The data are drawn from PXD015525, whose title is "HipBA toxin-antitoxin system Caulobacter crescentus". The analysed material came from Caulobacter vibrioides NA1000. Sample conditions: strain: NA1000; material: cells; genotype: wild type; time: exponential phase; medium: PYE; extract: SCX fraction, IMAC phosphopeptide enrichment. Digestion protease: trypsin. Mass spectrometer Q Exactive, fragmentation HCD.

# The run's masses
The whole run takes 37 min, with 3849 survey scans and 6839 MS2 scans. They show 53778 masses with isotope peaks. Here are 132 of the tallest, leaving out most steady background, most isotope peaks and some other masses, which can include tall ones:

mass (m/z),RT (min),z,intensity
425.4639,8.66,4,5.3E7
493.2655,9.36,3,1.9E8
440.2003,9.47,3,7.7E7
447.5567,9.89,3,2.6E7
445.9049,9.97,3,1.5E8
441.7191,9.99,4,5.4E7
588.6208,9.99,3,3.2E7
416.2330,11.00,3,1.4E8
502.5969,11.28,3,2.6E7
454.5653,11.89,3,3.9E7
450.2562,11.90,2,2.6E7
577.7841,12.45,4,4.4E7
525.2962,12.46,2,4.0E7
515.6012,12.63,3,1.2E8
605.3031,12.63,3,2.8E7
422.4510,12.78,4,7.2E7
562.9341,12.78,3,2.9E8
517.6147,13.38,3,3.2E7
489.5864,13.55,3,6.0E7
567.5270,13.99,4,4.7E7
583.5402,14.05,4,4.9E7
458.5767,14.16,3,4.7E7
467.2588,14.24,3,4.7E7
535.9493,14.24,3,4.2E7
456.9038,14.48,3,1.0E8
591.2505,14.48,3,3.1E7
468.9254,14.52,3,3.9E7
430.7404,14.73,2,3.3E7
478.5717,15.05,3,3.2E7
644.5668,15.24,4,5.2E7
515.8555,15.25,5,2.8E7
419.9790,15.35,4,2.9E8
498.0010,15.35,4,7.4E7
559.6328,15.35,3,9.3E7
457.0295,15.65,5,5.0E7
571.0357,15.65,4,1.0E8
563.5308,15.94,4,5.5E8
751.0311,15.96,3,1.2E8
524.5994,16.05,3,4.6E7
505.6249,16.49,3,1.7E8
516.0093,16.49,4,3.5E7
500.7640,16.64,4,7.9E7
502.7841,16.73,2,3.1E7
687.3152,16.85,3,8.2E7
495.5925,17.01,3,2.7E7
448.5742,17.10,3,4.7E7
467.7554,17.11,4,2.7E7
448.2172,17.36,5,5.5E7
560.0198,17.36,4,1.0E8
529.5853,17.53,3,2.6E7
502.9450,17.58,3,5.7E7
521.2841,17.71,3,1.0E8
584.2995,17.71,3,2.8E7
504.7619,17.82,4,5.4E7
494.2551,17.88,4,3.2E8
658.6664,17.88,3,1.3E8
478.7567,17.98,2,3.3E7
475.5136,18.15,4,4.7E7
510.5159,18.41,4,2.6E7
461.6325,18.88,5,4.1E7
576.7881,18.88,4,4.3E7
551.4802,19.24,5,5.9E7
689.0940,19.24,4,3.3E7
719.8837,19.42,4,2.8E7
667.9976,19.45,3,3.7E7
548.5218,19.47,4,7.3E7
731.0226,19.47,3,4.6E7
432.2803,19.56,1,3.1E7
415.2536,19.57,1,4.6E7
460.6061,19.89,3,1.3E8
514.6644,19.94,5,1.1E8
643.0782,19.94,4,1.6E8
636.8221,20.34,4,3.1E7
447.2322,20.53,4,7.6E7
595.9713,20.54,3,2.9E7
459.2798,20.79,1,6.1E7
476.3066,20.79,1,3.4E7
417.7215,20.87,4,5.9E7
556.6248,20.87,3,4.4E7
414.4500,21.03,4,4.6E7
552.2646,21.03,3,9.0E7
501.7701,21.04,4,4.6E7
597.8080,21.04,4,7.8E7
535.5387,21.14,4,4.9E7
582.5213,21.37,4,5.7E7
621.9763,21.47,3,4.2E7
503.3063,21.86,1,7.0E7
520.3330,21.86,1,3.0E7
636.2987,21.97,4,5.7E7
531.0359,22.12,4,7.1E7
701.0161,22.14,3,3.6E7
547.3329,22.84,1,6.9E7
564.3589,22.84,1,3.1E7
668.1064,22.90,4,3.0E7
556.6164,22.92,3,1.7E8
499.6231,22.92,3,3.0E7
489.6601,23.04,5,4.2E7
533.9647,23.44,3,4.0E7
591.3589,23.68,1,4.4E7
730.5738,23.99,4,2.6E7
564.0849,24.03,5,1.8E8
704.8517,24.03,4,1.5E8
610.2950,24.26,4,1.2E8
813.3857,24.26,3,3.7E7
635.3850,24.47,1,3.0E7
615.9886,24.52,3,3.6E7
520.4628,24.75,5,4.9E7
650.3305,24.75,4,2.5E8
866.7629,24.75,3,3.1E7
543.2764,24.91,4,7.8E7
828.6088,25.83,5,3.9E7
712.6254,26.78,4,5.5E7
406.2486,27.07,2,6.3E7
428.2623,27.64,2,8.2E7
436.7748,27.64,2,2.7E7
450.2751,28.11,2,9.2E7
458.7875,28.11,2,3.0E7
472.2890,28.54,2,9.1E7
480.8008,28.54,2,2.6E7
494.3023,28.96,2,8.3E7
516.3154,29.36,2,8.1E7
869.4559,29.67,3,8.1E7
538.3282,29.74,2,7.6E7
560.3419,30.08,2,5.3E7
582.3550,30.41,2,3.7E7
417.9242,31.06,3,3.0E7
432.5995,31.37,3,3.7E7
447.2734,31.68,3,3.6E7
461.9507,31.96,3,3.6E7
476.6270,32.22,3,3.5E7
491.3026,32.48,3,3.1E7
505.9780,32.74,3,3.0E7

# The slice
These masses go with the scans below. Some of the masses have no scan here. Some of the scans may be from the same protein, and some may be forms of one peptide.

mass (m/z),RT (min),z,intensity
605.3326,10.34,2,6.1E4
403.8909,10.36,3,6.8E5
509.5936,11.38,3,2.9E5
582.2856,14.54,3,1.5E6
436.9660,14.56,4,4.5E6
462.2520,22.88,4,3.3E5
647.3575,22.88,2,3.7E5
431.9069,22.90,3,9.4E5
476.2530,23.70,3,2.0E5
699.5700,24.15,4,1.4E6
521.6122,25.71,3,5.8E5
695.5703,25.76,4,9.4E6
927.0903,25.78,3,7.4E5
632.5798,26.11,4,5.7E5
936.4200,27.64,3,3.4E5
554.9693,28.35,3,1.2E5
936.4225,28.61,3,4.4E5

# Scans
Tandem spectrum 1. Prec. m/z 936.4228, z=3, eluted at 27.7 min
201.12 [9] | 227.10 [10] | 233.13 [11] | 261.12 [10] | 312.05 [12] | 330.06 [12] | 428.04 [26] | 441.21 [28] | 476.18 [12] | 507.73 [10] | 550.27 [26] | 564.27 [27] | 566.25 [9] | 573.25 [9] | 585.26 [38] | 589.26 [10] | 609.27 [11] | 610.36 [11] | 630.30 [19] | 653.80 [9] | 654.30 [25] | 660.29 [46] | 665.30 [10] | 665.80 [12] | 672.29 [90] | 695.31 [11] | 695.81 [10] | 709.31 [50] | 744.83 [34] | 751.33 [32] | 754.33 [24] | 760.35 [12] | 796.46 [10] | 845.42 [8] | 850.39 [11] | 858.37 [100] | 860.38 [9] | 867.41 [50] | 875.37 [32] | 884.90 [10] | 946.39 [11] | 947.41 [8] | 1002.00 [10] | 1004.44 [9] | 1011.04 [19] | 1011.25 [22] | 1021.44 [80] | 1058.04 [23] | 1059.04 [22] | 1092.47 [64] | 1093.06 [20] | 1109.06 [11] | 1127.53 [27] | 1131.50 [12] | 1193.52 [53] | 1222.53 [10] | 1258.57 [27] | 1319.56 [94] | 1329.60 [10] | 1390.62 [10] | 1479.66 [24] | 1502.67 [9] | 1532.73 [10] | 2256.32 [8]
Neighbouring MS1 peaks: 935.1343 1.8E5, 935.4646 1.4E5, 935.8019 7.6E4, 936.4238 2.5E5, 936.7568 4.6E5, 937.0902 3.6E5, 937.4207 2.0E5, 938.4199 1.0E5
Peak annotations: y3 (441.21) | y5 (585.26) | y6 (672.29) | y7 (858.37) | y8 (1021.44) | y9 (1092.47) | y10 (1193.52) | y11²⁺ (653.80) | b8 (867.41) | b10 (1127.53) | b10²⁺ (564.27) | b11 (1258.57) | b12 (1329.60) | b12²⁺ (665.30) | b14²⁺ (751.33) | b8-NH3 (850.39) | b17-H2O²⁺ (884.90) | b21-H2O²⁺ (1131.50) | int PY-CO (233.13) | int PY (261.12) | b12²⁺ isotope (665.80)
Potential peptides:
1) IGPGQHYNPYMAGDLTAYWSGSHEK(fo)	40%
From: Cytochrome c1 (CCNA_00507, A0A0H3C704), if the peptide is right

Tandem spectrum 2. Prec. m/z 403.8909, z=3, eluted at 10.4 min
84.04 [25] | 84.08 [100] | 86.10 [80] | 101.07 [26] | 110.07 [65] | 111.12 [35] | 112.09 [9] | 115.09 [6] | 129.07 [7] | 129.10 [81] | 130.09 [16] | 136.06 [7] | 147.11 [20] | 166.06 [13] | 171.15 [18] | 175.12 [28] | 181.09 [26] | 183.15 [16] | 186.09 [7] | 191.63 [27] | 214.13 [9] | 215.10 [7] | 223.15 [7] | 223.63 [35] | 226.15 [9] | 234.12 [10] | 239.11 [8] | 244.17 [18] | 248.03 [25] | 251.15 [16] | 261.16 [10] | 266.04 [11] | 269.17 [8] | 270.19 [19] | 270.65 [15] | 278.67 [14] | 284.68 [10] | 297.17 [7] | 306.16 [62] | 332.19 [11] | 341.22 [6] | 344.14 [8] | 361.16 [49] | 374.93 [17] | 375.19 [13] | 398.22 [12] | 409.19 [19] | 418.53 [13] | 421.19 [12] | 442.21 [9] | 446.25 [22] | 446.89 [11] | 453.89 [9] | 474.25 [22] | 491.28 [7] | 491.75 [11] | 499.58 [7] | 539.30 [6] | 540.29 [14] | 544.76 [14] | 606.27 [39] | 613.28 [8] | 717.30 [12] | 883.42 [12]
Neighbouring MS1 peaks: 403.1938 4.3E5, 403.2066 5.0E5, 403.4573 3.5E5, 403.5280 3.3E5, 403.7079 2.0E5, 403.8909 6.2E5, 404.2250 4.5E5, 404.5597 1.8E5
Peak annotations: y1 (147.11) | y3 (261.16) | y4 (332.19) | y6 (540.29) | y6²⁺ (270.65) | y9 (883.42) | y9²⁺ (442.21) | y10²⁺ (491.75) | y1-H2O (129.10) | y1-NH3 (130.09) | precursor-NH3³⁺ (398.22) | E-H2O immonium (84.04) | K-NH3 immonium (84.08) | H immonium (110.07)
Potential peptides:
1) KVVDEVHAAGGK	99%
From: Old yellow enzyme (OYE)-family NADH:flavin oxidoreductase (CCNA_02213, A0A0H3C8H7)
Likely co-fragmented peptide: RGM(ox)IQGQDMR, 3+, precursor 403.19. Ions: y1 (175.12) | b2 (214.13) | y2 (306.16) | b3 (361.16) | y3 (421.19) | b4 (474.25) | y5 (606.27)

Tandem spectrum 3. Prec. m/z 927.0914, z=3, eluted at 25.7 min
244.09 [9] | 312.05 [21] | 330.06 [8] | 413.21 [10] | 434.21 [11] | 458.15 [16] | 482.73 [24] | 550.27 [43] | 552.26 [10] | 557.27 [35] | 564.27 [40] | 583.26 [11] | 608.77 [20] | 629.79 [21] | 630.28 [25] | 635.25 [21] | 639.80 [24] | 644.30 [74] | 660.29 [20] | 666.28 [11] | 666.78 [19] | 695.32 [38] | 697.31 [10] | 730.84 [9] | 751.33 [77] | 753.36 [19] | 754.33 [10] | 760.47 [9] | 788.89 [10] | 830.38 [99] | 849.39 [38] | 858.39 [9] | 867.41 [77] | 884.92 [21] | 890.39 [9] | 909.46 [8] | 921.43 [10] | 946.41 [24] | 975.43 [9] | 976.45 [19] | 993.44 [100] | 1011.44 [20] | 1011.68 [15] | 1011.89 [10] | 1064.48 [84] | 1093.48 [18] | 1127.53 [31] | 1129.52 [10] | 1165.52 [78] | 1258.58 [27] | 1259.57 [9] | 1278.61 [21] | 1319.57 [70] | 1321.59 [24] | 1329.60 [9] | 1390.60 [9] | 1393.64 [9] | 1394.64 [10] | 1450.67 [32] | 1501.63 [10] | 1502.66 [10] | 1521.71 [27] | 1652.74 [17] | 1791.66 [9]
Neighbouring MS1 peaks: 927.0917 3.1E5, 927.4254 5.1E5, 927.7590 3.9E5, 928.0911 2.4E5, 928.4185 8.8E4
Peak annotations: y3 (413.21) | y5 (557.27) | y6 (644.30) | y7 (830.38) | y8 (993.44) | y9 (1064.48) | y10 (1165.52) | y10²⁺ (583.26) | y11 (1278.61) | y11²⁺ (639.80) | y12 (1393.64) | y13 (1450.67) | y14 (1521.71) | y15 (1652.74) | b7 (753.36) | b8 (867.41) | b8²⁺ (434.21) | b9²⁺ (482.73) | b10 (1127.53) | b10²⁺ (564.27) | b11 (1258.58) | b11²⁺ (629.79) | b12 (1329.60) | b14 (1501.63) | b14²⁺ (751.33) | b16²⁺ (858.39) | b18²⁺ (975.43) | b8-H2O (849.39) | b17-H2O²⁺ (884.92) | precursor-NH3³⁺ (921.43) | int AGD (244.09) | int PYMAGD (635.25) | int PGQHYN (697.31) | b11²⁺ isotope (630.28) | y12 isotope (1394.64)
Potential peptides:
1) IGPGQHYNPYMAGDLTAYWSGSHEK	99%
From: Cytochrome c1 (CCNA_00507, A0A0H3C704)

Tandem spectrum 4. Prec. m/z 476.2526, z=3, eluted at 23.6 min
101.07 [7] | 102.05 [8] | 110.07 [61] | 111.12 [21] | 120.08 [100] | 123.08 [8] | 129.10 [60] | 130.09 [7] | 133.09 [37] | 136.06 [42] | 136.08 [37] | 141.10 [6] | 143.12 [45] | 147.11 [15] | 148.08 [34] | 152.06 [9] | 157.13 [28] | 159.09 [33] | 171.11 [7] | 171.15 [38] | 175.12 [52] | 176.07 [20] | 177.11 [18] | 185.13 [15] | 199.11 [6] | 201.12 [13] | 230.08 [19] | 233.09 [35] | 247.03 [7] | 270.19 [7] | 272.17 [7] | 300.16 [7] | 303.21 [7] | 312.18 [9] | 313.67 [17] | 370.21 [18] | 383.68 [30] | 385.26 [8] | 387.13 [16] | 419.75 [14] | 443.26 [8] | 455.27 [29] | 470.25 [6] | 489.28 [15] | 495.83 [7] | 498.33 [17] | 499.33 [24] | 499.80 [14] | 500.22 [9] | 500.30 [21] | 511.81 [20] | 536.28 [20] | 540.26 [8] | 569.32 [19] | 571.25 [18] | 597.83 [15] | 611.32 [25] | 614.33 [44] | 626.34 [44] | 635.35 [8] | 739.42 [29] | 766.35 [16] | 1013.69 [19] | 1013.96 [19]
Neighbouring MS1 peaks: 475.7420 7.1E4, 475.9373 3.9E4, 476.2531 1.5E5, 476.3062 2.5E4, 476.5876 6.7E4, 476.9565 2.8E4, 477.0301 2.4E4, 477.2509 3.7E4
Peak annotations: y1 (147.11) | y2 (303.21) | y4 (489.28) | y5 (626.34) | y5²⁺ (313.67) | y6 (739.42) | y6²⁺ (370.21) | y7²⁺ (419.75) | y8²⁺ (455.27) | y9²⁺ (511.81) | y10²⁺ (569.32) | y11²⁺ (597.83) | b1 (176.07) | b2 (233.09) | y1-H2O (129.10) | y1-NH3 (130.09) | b4-H2O (387.13) | b5-H2O (500.22) | b6-H2O (571.25) | a1 (148.08) | precursor-H2O³⁺ (470.25) | int GGD (230.08) | int DLA (300.16) | H immonium (110.07) | F immonium (120.08)
Potential peptides:
1) (fo)-FGGDLAVIHADRK	70%
From: TonB-dependent outer membrane channel HutA (hutA, A0A0H3CA06), if the peptide is right

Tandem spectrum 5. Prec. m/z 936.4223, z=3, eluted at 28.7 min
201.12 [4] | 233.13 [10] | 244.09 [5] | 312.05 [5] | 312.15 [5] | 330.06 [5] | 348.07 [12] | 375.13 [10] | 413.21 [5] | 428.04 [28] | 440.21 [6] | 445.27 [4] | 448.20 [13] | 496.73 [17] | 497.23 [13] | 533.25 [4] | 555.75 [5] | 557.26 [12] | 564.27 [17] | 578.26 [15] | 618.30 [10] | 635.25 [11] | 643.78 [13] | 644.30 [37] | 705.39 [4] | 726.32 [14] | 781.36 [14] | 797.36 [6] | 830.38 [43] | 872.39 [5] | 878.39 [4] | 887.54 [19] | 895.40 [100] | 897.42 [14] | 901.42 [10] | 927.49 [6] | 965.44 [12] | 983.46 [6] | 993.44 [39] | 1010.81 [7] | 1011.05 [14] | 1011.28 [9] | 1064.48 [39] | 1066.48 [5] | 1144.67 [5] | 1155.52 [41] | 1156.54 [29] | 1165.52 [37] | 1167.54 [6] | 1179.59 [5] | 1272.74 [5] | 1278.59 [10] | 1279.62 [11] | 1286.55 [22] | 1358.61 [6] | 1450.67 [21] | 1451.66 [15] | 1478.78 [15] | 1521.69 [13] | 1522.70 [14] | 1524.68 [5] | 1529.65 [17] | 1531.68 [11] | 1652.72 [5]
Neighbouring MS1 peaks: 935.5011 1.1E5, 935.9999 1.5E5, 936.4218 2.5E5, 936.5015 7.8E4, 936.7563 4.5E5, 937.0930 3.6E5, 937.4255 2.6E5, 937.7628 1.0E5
Against scan 3, the neutral mass is about 27.99 Da heavier. The peaks in common include scan 3's y6, y7, y8, y9, y10, y13, y14 and y15. Shifted by that mass, divided by the ion's charge: scan 3's b7 to 781.36, b8 to 895.40, b8²⁺ to 448.20, b9²⁺ to 496.73, b10 to 1155.52.
Peak annotations: y3 (413.21) | y5 (557.26) | y6 (644.30) | y7 (830.38) | y8 (993.44) | y8²⁺ (497.23) | y9 (1064.48) | y10 (1165.52) | y13 (1450.67) | y14 (1521.69) | y15 (1652.72) | b6 (618.30) | b7 (781.36) | b8 (895.40) | b8²⁺ (448.20) | b9²⁺ (496.73) | b10 (1155.52) | b10²⁺ (578.26) | b11 (1286.55) | b11²⁺ (643.78) | b14 (1529.65) | b16²⁺ (872.39) | b8-NH3 (878.39) | int AGD (244.09) | int MAGD (375.13) | int PYMAGD (635.25) | y14 isotope (1522.70)
Potential peptides:
1) (fo)-IGPGQHYNPYMAGDLTAYWSGSHEK	70%
From: Cytochrome c1 (CCNA_00507, A0A0H3C704), if the peptide is right

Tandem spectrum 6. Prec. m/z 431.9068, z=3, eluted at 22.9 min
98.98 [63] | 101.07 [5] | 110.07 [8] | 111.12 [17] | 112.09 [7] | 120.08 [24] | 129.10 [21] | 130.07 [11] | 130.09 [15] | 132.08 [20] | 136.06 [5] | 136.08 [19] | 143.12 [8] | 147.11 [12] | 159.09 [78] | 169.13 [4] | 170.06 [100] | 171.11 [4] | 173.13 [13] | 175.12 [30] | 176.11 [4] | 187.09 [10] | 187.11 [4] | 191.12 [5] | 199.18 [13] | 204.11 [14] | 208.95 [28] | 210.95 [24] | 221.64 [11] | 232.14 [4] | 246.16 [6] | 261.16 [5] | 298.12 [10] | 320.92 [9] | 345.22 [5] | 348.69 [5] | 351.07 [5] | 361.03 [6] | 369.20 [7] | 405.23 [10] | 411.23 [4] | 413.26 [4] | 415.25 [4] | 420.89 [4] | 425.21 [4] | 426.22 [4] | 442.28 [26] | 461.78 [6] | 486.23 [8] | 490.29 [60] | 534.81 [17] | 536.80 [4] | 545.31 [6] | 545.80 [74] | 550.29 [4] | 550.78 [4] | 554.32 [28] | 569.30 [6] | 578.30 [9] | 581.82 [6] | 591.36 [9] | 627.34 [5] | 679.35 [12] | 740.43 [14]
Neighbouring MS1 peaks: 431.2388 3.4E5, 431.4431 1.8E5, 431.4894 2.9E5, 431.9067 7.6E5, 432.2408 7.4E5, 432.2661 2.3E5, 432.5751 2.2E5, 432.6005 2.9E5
Peak annotations: y1 (175.12) | y5²⁺ (348.69) | y6²⁺ (405.23) | y7²⁺ (461.78) | y8²⁺ (490.29) | y9²⁺ (554.32) | y3-NH3 (415.25) | y4-NH3 (578.30) | y5-NH3 (679.35) | y9-H2O²⁺ (545.31) | y9-NH3²⁺ (545.80) | b2-NH3 (298.12) | Q immonium (101.07) | R-NH3 immonium (112.09) | Y immonium (136.08) | W immonium (159.09)
Potential peptides:
1) WQGLLTYTRR	99%
From: TonB-dependent outer membrane channel HutA (hutA, A0A0H3CA06)

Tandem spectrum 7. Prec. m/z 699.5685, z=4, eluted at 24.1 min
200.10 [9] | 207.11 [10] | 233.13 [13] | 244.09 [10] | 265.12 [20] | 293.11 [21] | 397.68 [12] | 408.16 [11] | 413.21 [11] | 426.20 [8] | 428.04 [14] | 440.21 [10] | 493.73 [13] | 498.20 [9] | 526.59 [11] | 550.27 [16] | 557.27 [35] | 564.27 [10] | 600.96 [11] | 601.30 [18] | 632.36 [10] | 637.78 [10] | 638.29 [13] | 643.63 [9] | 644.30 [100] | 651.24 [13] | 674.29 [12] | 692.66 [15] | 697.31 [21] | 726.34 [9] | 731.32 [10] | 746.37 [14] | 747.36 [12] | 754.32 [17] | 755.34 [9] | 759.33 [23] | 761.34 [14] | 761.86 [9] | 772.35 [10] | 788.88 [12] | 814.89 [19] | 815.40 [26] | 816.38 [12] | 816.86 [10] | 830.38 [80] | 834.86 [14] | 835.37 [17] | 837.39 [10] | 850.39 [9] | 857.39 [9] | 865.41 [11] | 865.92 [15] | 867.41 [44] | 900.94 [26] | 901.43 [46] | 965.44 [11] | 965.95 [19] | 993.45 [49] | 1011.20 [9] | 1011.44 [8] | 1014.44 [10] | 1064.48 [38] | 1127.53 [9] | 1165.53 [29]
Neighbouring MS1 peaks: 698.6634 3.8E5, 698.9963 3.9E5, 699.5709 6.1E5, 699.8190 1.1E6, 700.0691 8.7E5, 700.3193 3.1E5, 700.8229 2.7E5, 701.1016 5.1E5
Relative to scan 3, the neutral mass is about 15.99 Da heavier. Shared peaks include that scan's b10²⁺, y3, y5, y6, y7, y8, y9 and y10. Moved by the same mass, divided by the ion's charge: that scan's b11²⁺ to 637.78, b14²⁺ to 759.33.
Peak annotations: y3 (413.21) | y3²⁺ (207.11) | y5 (557.27) | y6 (644.30) | y7 (830.38) | y8 (993.45) | y9 (1064.48) | y10 (1165.53) | y15²⁺ (834.86) | y17³⁺ (643.63) | b8 (867.41) | b10 (1127.53) | b10²⁺ (564.27) | b11²⁺ (637.78) | b14²⁺ (759.33) | b8-NH3 (850.39) | b16-H2O²⁺ (857.39) | int AGD (244.09) | int PYM(ox) (408.16) | int PYM(ox)AGD (651.24) | int PGQHYN (697.31) | b11²⁺ isotope (638.29)
Potential peptides:
1) IGPGQHYNPYM(ox)AGDLTAYWSGSHEK	90%
From: Cytochrome c1 (CCNA_00507, A0A0H3C704)

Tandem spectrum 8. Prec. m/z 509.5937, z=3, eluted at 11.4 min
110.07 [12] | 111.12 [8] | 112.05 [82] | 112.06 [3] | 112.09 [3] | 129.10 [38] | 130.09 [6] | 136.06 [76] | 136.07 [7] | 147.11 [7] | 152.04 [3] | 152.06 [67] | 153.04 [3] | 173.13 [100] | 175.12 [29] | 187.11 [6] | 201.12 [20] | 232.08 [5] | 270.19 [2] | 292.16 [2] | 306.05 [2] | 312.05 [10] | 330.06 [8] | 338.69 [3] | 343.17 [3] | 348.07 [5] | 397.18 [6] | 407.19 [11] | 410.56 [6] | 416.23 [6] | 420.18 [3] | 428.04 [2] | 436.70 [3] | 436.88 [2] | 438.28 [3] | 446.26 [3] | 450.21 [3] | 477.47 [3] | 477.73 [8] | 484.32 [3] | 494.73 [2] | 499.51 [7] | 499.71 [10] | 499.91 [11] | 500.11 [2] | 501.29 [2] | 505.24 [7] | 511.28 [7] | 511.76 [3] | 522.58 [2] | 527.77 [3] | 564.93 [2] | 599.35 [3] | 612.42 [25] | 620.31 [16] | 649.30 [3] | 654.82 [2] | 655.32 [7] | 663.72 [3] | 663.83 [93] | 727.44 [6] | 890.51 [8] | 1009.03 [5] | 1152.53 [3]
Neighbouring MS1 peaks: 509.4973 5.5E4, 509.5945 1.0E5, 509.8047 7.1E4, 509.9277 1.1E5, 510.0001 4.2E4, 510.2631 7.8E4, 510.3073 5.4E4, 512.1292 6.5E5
Peak annotations: y1 (175.12) | y8²⁺ (527.77) | y10²⁺ (620.31) | y11²⁺ (663.83) | b2 (201.12) | y5-H2O²⁺ (343.17) | y11-H2O²⁺ (654.82) | y11-NH3²⁺ (655.32) | a2 (173.13) | H immonium (110.07) | R-NH3 immonium (112.09)
Potential peptides:
1) SLSGQTHLREQDR	50%
From: DNA recombination-mediator protein A, SMF family (dprA, A0A0H3C9B5), if the peptide is right

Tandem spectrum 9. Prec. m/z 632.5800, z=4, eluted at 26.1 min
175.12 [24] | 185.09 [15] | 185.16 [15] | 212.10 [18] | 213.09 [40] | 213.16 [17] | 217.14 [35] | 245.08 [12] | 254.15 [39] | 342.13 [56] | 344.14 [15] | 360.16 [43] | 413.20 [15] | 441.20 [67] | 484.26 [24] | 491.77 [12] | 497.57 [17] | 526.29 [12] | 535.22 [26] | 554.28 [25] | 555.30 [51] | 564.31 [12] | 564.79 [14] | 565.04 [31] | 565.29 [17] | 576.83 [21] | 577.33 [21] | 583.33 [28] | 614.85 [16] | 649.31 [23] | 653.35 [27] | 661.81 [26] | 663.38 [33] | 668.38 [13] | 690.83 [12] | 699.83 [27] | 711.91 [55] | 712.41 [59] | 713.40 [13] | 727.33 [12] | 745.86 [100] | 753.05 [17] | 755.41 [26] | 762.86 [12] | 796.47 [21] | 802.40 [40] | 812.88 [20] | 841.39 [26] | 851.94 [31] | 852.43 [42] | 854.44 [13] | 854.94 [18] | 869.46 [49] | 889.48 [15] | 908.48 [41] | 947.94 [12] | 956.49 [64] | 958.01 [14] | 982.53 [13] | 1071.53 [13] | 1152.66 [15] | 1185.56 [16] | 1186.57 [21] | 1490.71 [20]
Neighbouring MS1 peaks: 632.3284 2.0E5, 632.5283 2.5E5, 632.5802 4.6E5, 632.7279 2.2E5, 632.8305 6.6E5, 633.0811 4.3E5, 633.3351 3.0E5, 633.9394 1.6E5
Peak annotations: y1 (175.12) | y5 (583.33) | y8 (956.49) | y9 (1071.53) | y10 (1185.56) | y11²⁺ (661.81) | y13 (1490.71) | y13²⁺ (745.86) | y13³⁺ (497.57) | y14²⁺ (802.40) | y15²⁺ (851.94) | y17²⁺ (958.01) | y20⁴⁺ (564.79) | b3-H2O (254.15) | int PDE (342.13) | int DEV (344.14) | int DPF (360.16) | int TVPD (413.20) | int VPDE (441.20) | int PDEVI (554.28) | int PDEVIV (653.35) | y20⁴⁺ isotope (565.04) | y20⁴⁺ 2nd isotope (565.29) | y15²⁺ isotope (852.43) | y10 isotope (1186.57)
Potential peptides:
1) ATVPDEVIVLPAHNDPFEGLHTR	99%
From: Zinc metallohydrolase, glyoxalase II family (CCNA_00399, A0A0H3C3I8)

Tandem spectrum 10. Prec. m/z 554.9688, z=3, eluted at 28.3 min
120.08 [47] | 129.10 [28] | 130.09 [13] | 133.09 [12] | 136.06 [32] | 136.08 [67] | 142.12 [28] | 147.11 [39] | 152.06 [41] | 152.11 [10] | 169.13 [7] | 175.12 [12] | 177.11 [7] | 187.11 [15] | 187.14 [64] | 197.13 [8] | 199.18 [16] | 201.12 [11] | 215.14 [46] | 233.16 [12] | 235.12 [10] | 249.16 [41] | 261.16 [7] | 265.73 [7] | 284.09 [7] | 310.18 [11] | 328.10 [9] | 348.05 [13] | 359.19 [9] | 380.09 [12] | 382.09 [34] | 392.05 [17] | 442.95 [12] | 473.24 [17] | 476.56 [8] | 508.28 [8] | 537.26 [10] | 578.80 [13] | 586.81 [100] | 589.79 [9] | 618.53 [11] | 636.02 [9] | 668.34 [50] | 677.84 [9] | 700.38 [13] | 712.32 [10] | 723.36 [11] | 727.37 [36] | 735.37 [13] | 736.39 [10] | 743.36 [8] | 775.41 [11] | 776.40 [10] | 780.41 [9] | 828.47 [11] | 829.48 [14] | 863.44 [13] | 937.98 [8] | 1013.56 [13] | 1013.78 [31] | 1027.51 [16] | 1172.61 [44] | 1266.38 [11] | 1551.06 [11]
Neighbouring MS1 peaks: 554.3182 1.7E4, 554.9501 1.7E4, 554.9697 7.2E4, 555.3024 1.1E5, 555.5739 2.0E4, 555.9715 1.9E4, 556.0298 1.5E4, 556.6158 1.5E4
Peak annotations: y1 (147.11) | y2 (310.18) | y3 (473.24) | y9 (1172.61) | y9²⁺ (586.81) | y10²⁺ (668.34) | y12²⁺ (775.41) | b2 (215.14) | y1-H2O (129.10) | y1-NH3 (130.09) | b2-H2O (197.13) | a2 (187.14) | int PALRFD (700.38) | F immonium (120.08) | Y immonium (136.08)
Potential peptides:
1) LTLYPALRFDYYK	99%
From: TonB-dependent outer membrane channel HutA (hutA, A0A0H3CA06)

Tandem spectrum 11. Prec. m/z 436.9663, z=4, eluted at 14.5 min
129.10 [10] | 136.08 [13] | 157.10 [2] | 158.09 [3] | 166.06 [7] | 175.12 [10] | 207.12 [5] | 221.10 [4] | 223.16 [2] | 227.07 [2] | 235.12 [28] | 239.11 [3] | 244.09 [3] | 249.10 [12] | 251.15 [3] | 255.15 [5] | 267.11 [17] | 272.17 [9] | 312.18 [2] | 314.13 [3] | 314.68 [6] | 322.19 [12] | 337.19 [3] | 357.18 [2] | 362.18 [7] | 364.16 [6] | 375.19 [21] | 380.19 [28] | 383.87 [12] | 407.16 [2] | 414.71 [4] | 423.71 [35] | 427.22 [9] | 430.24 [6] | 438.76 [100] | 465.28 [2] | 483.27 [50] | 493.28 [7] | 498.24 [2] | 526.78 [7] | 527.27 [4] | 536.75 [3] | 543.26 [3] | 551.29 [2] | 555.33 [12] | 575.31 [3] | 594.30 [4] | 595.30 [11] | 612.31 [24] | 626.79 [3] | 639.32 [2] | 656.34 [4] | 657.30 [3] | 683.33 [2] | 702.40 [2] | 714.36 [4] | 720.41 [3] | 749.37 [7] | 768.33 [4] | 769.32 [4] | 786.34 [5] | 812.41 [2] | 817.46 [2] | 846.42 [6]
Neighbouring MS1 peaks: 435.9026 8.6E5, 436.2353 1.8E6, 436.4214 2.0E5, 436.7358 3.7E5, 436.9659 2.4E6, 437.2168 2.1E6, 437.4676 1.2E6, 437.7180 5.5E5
Peak annotations: y1 (175.12) | y2 (272.17) | y4 (483.27) | y5 (612.31) | y6 (749.37) | y6²⁺ (375.19) | y7 (846.42) | y7²⁺ (423.71) | y10²⁺ (626.79) | y11²⁺ (683.33) | b3 (380.19) | b4 (493.28) | b5 (656.34) | y1-NH3 (158.09) | y2-NH3 (255.15) | y5-H2O (594.30) | y7-H2O²⁺ (414.71) | y9-NH3²⁺ (536.75) | b3-H2O (362.18) | a4 (465.28) | int PH-CO (207.12) | int HI-CO (223.16) | int PH (235.12) | int EH-CO (239.11) | int QD (244.09) | int EH-H2O (249.10) | int HI (251.15) | int EH (267.11) | int PHE (364.16) | int YQD (407.16) | int EHIY (543.26) | Y immonium (136.08)
Potential peptides:
1) IEHIYQDPHEPNPR	99%
From: GDP-mannose 4,6-dehydratase (gmd, A0A0H3C5Y5)

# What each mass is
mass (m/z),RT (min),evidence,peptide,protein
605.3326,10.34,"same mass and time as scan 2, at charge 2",KVVDEVHAAGGK,Old yellow enzyme (OYE)-family NADH:flavin oxidoreductase (A0A0H3C8H7)
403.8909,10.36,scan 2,KVVDEVHAAGGK,Old yellow enzyme (OYE)-family NADH:flavin oxidoreductase (A0A0H3C8H7)
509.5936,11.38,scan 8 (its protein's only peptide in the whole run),SLSGQTHLREQDR (uncertain),"dprA, if the peptide is right (rests on one peptide)"
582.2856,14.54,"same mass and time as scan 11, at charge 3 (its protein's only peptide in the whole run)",IEHIYQDPHEPNPR,gmd (rests on one peptide)
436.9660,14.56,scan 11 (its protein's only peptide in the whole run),IEHIYQDPHEPNPR,gmd (rests on one peptide)
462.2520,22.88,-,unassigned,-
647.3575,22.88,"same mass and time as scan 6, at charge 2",WQGLLTYTRR,hutA
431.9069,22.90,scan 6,WQGLLTYTRR,hutA
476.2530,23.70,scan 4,(fo)-FGGDLAVIHADRK (uncertain),"hutA, if the peptide is right"
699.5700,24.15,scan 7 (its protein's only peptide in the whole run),IGPGQHYNPYM(ox)AGDLTAYWSGSHEK,Cytochrome c1 (A0A0H3C704) (rests on one peptide)
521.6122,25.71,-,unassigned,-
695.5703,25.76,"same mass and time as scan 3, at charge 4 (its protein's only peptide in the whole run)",IGPGQHYNPYMAGDLTAYWSGSHEK,Cytochrome c1 (A0A0H3C704) (rests on one peptide)
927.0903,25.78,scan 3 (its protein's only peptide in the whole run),IGPGQHYNPYMAGDLTAYWSGSHEK,Cytochrome c1 (A0A0H3C704) (rests on one peptide)
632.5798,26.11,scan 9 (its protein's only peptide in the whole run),ATVPDEVIVLPAHNDPFEGLHTR,"Zinc metallohydrolase, glyoxalase II family (A0A0H3C3I8) (rests on one peptide)"
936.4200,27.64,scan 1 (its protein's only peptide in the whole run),IGPGQHYNPYMAGDLTAYWSGSHEK(fo) (only a guess),"Cytochrome c1 (A0A0H3C704), if the peptide is right (rests on one peptide)"
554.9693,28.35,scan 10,LTLYPALRFDYYK,hutA
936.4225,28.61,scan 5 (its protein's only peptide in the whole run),(fo)-IGPGQHYNPYMAGDLTAYWSGSHEK (uncertain),"Cytochrome c1 (A0A0H3C704), if the peptide is right (rests on one peptide)"

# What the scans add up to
- Scans 6 and 10: 2 peptides of TonB-dependent outer membrane channel HutA (hutA, A0A0H3CA06). These scans cover residues 216-225 and 436-448 of its 733 residues. Scan 4 may belong here too.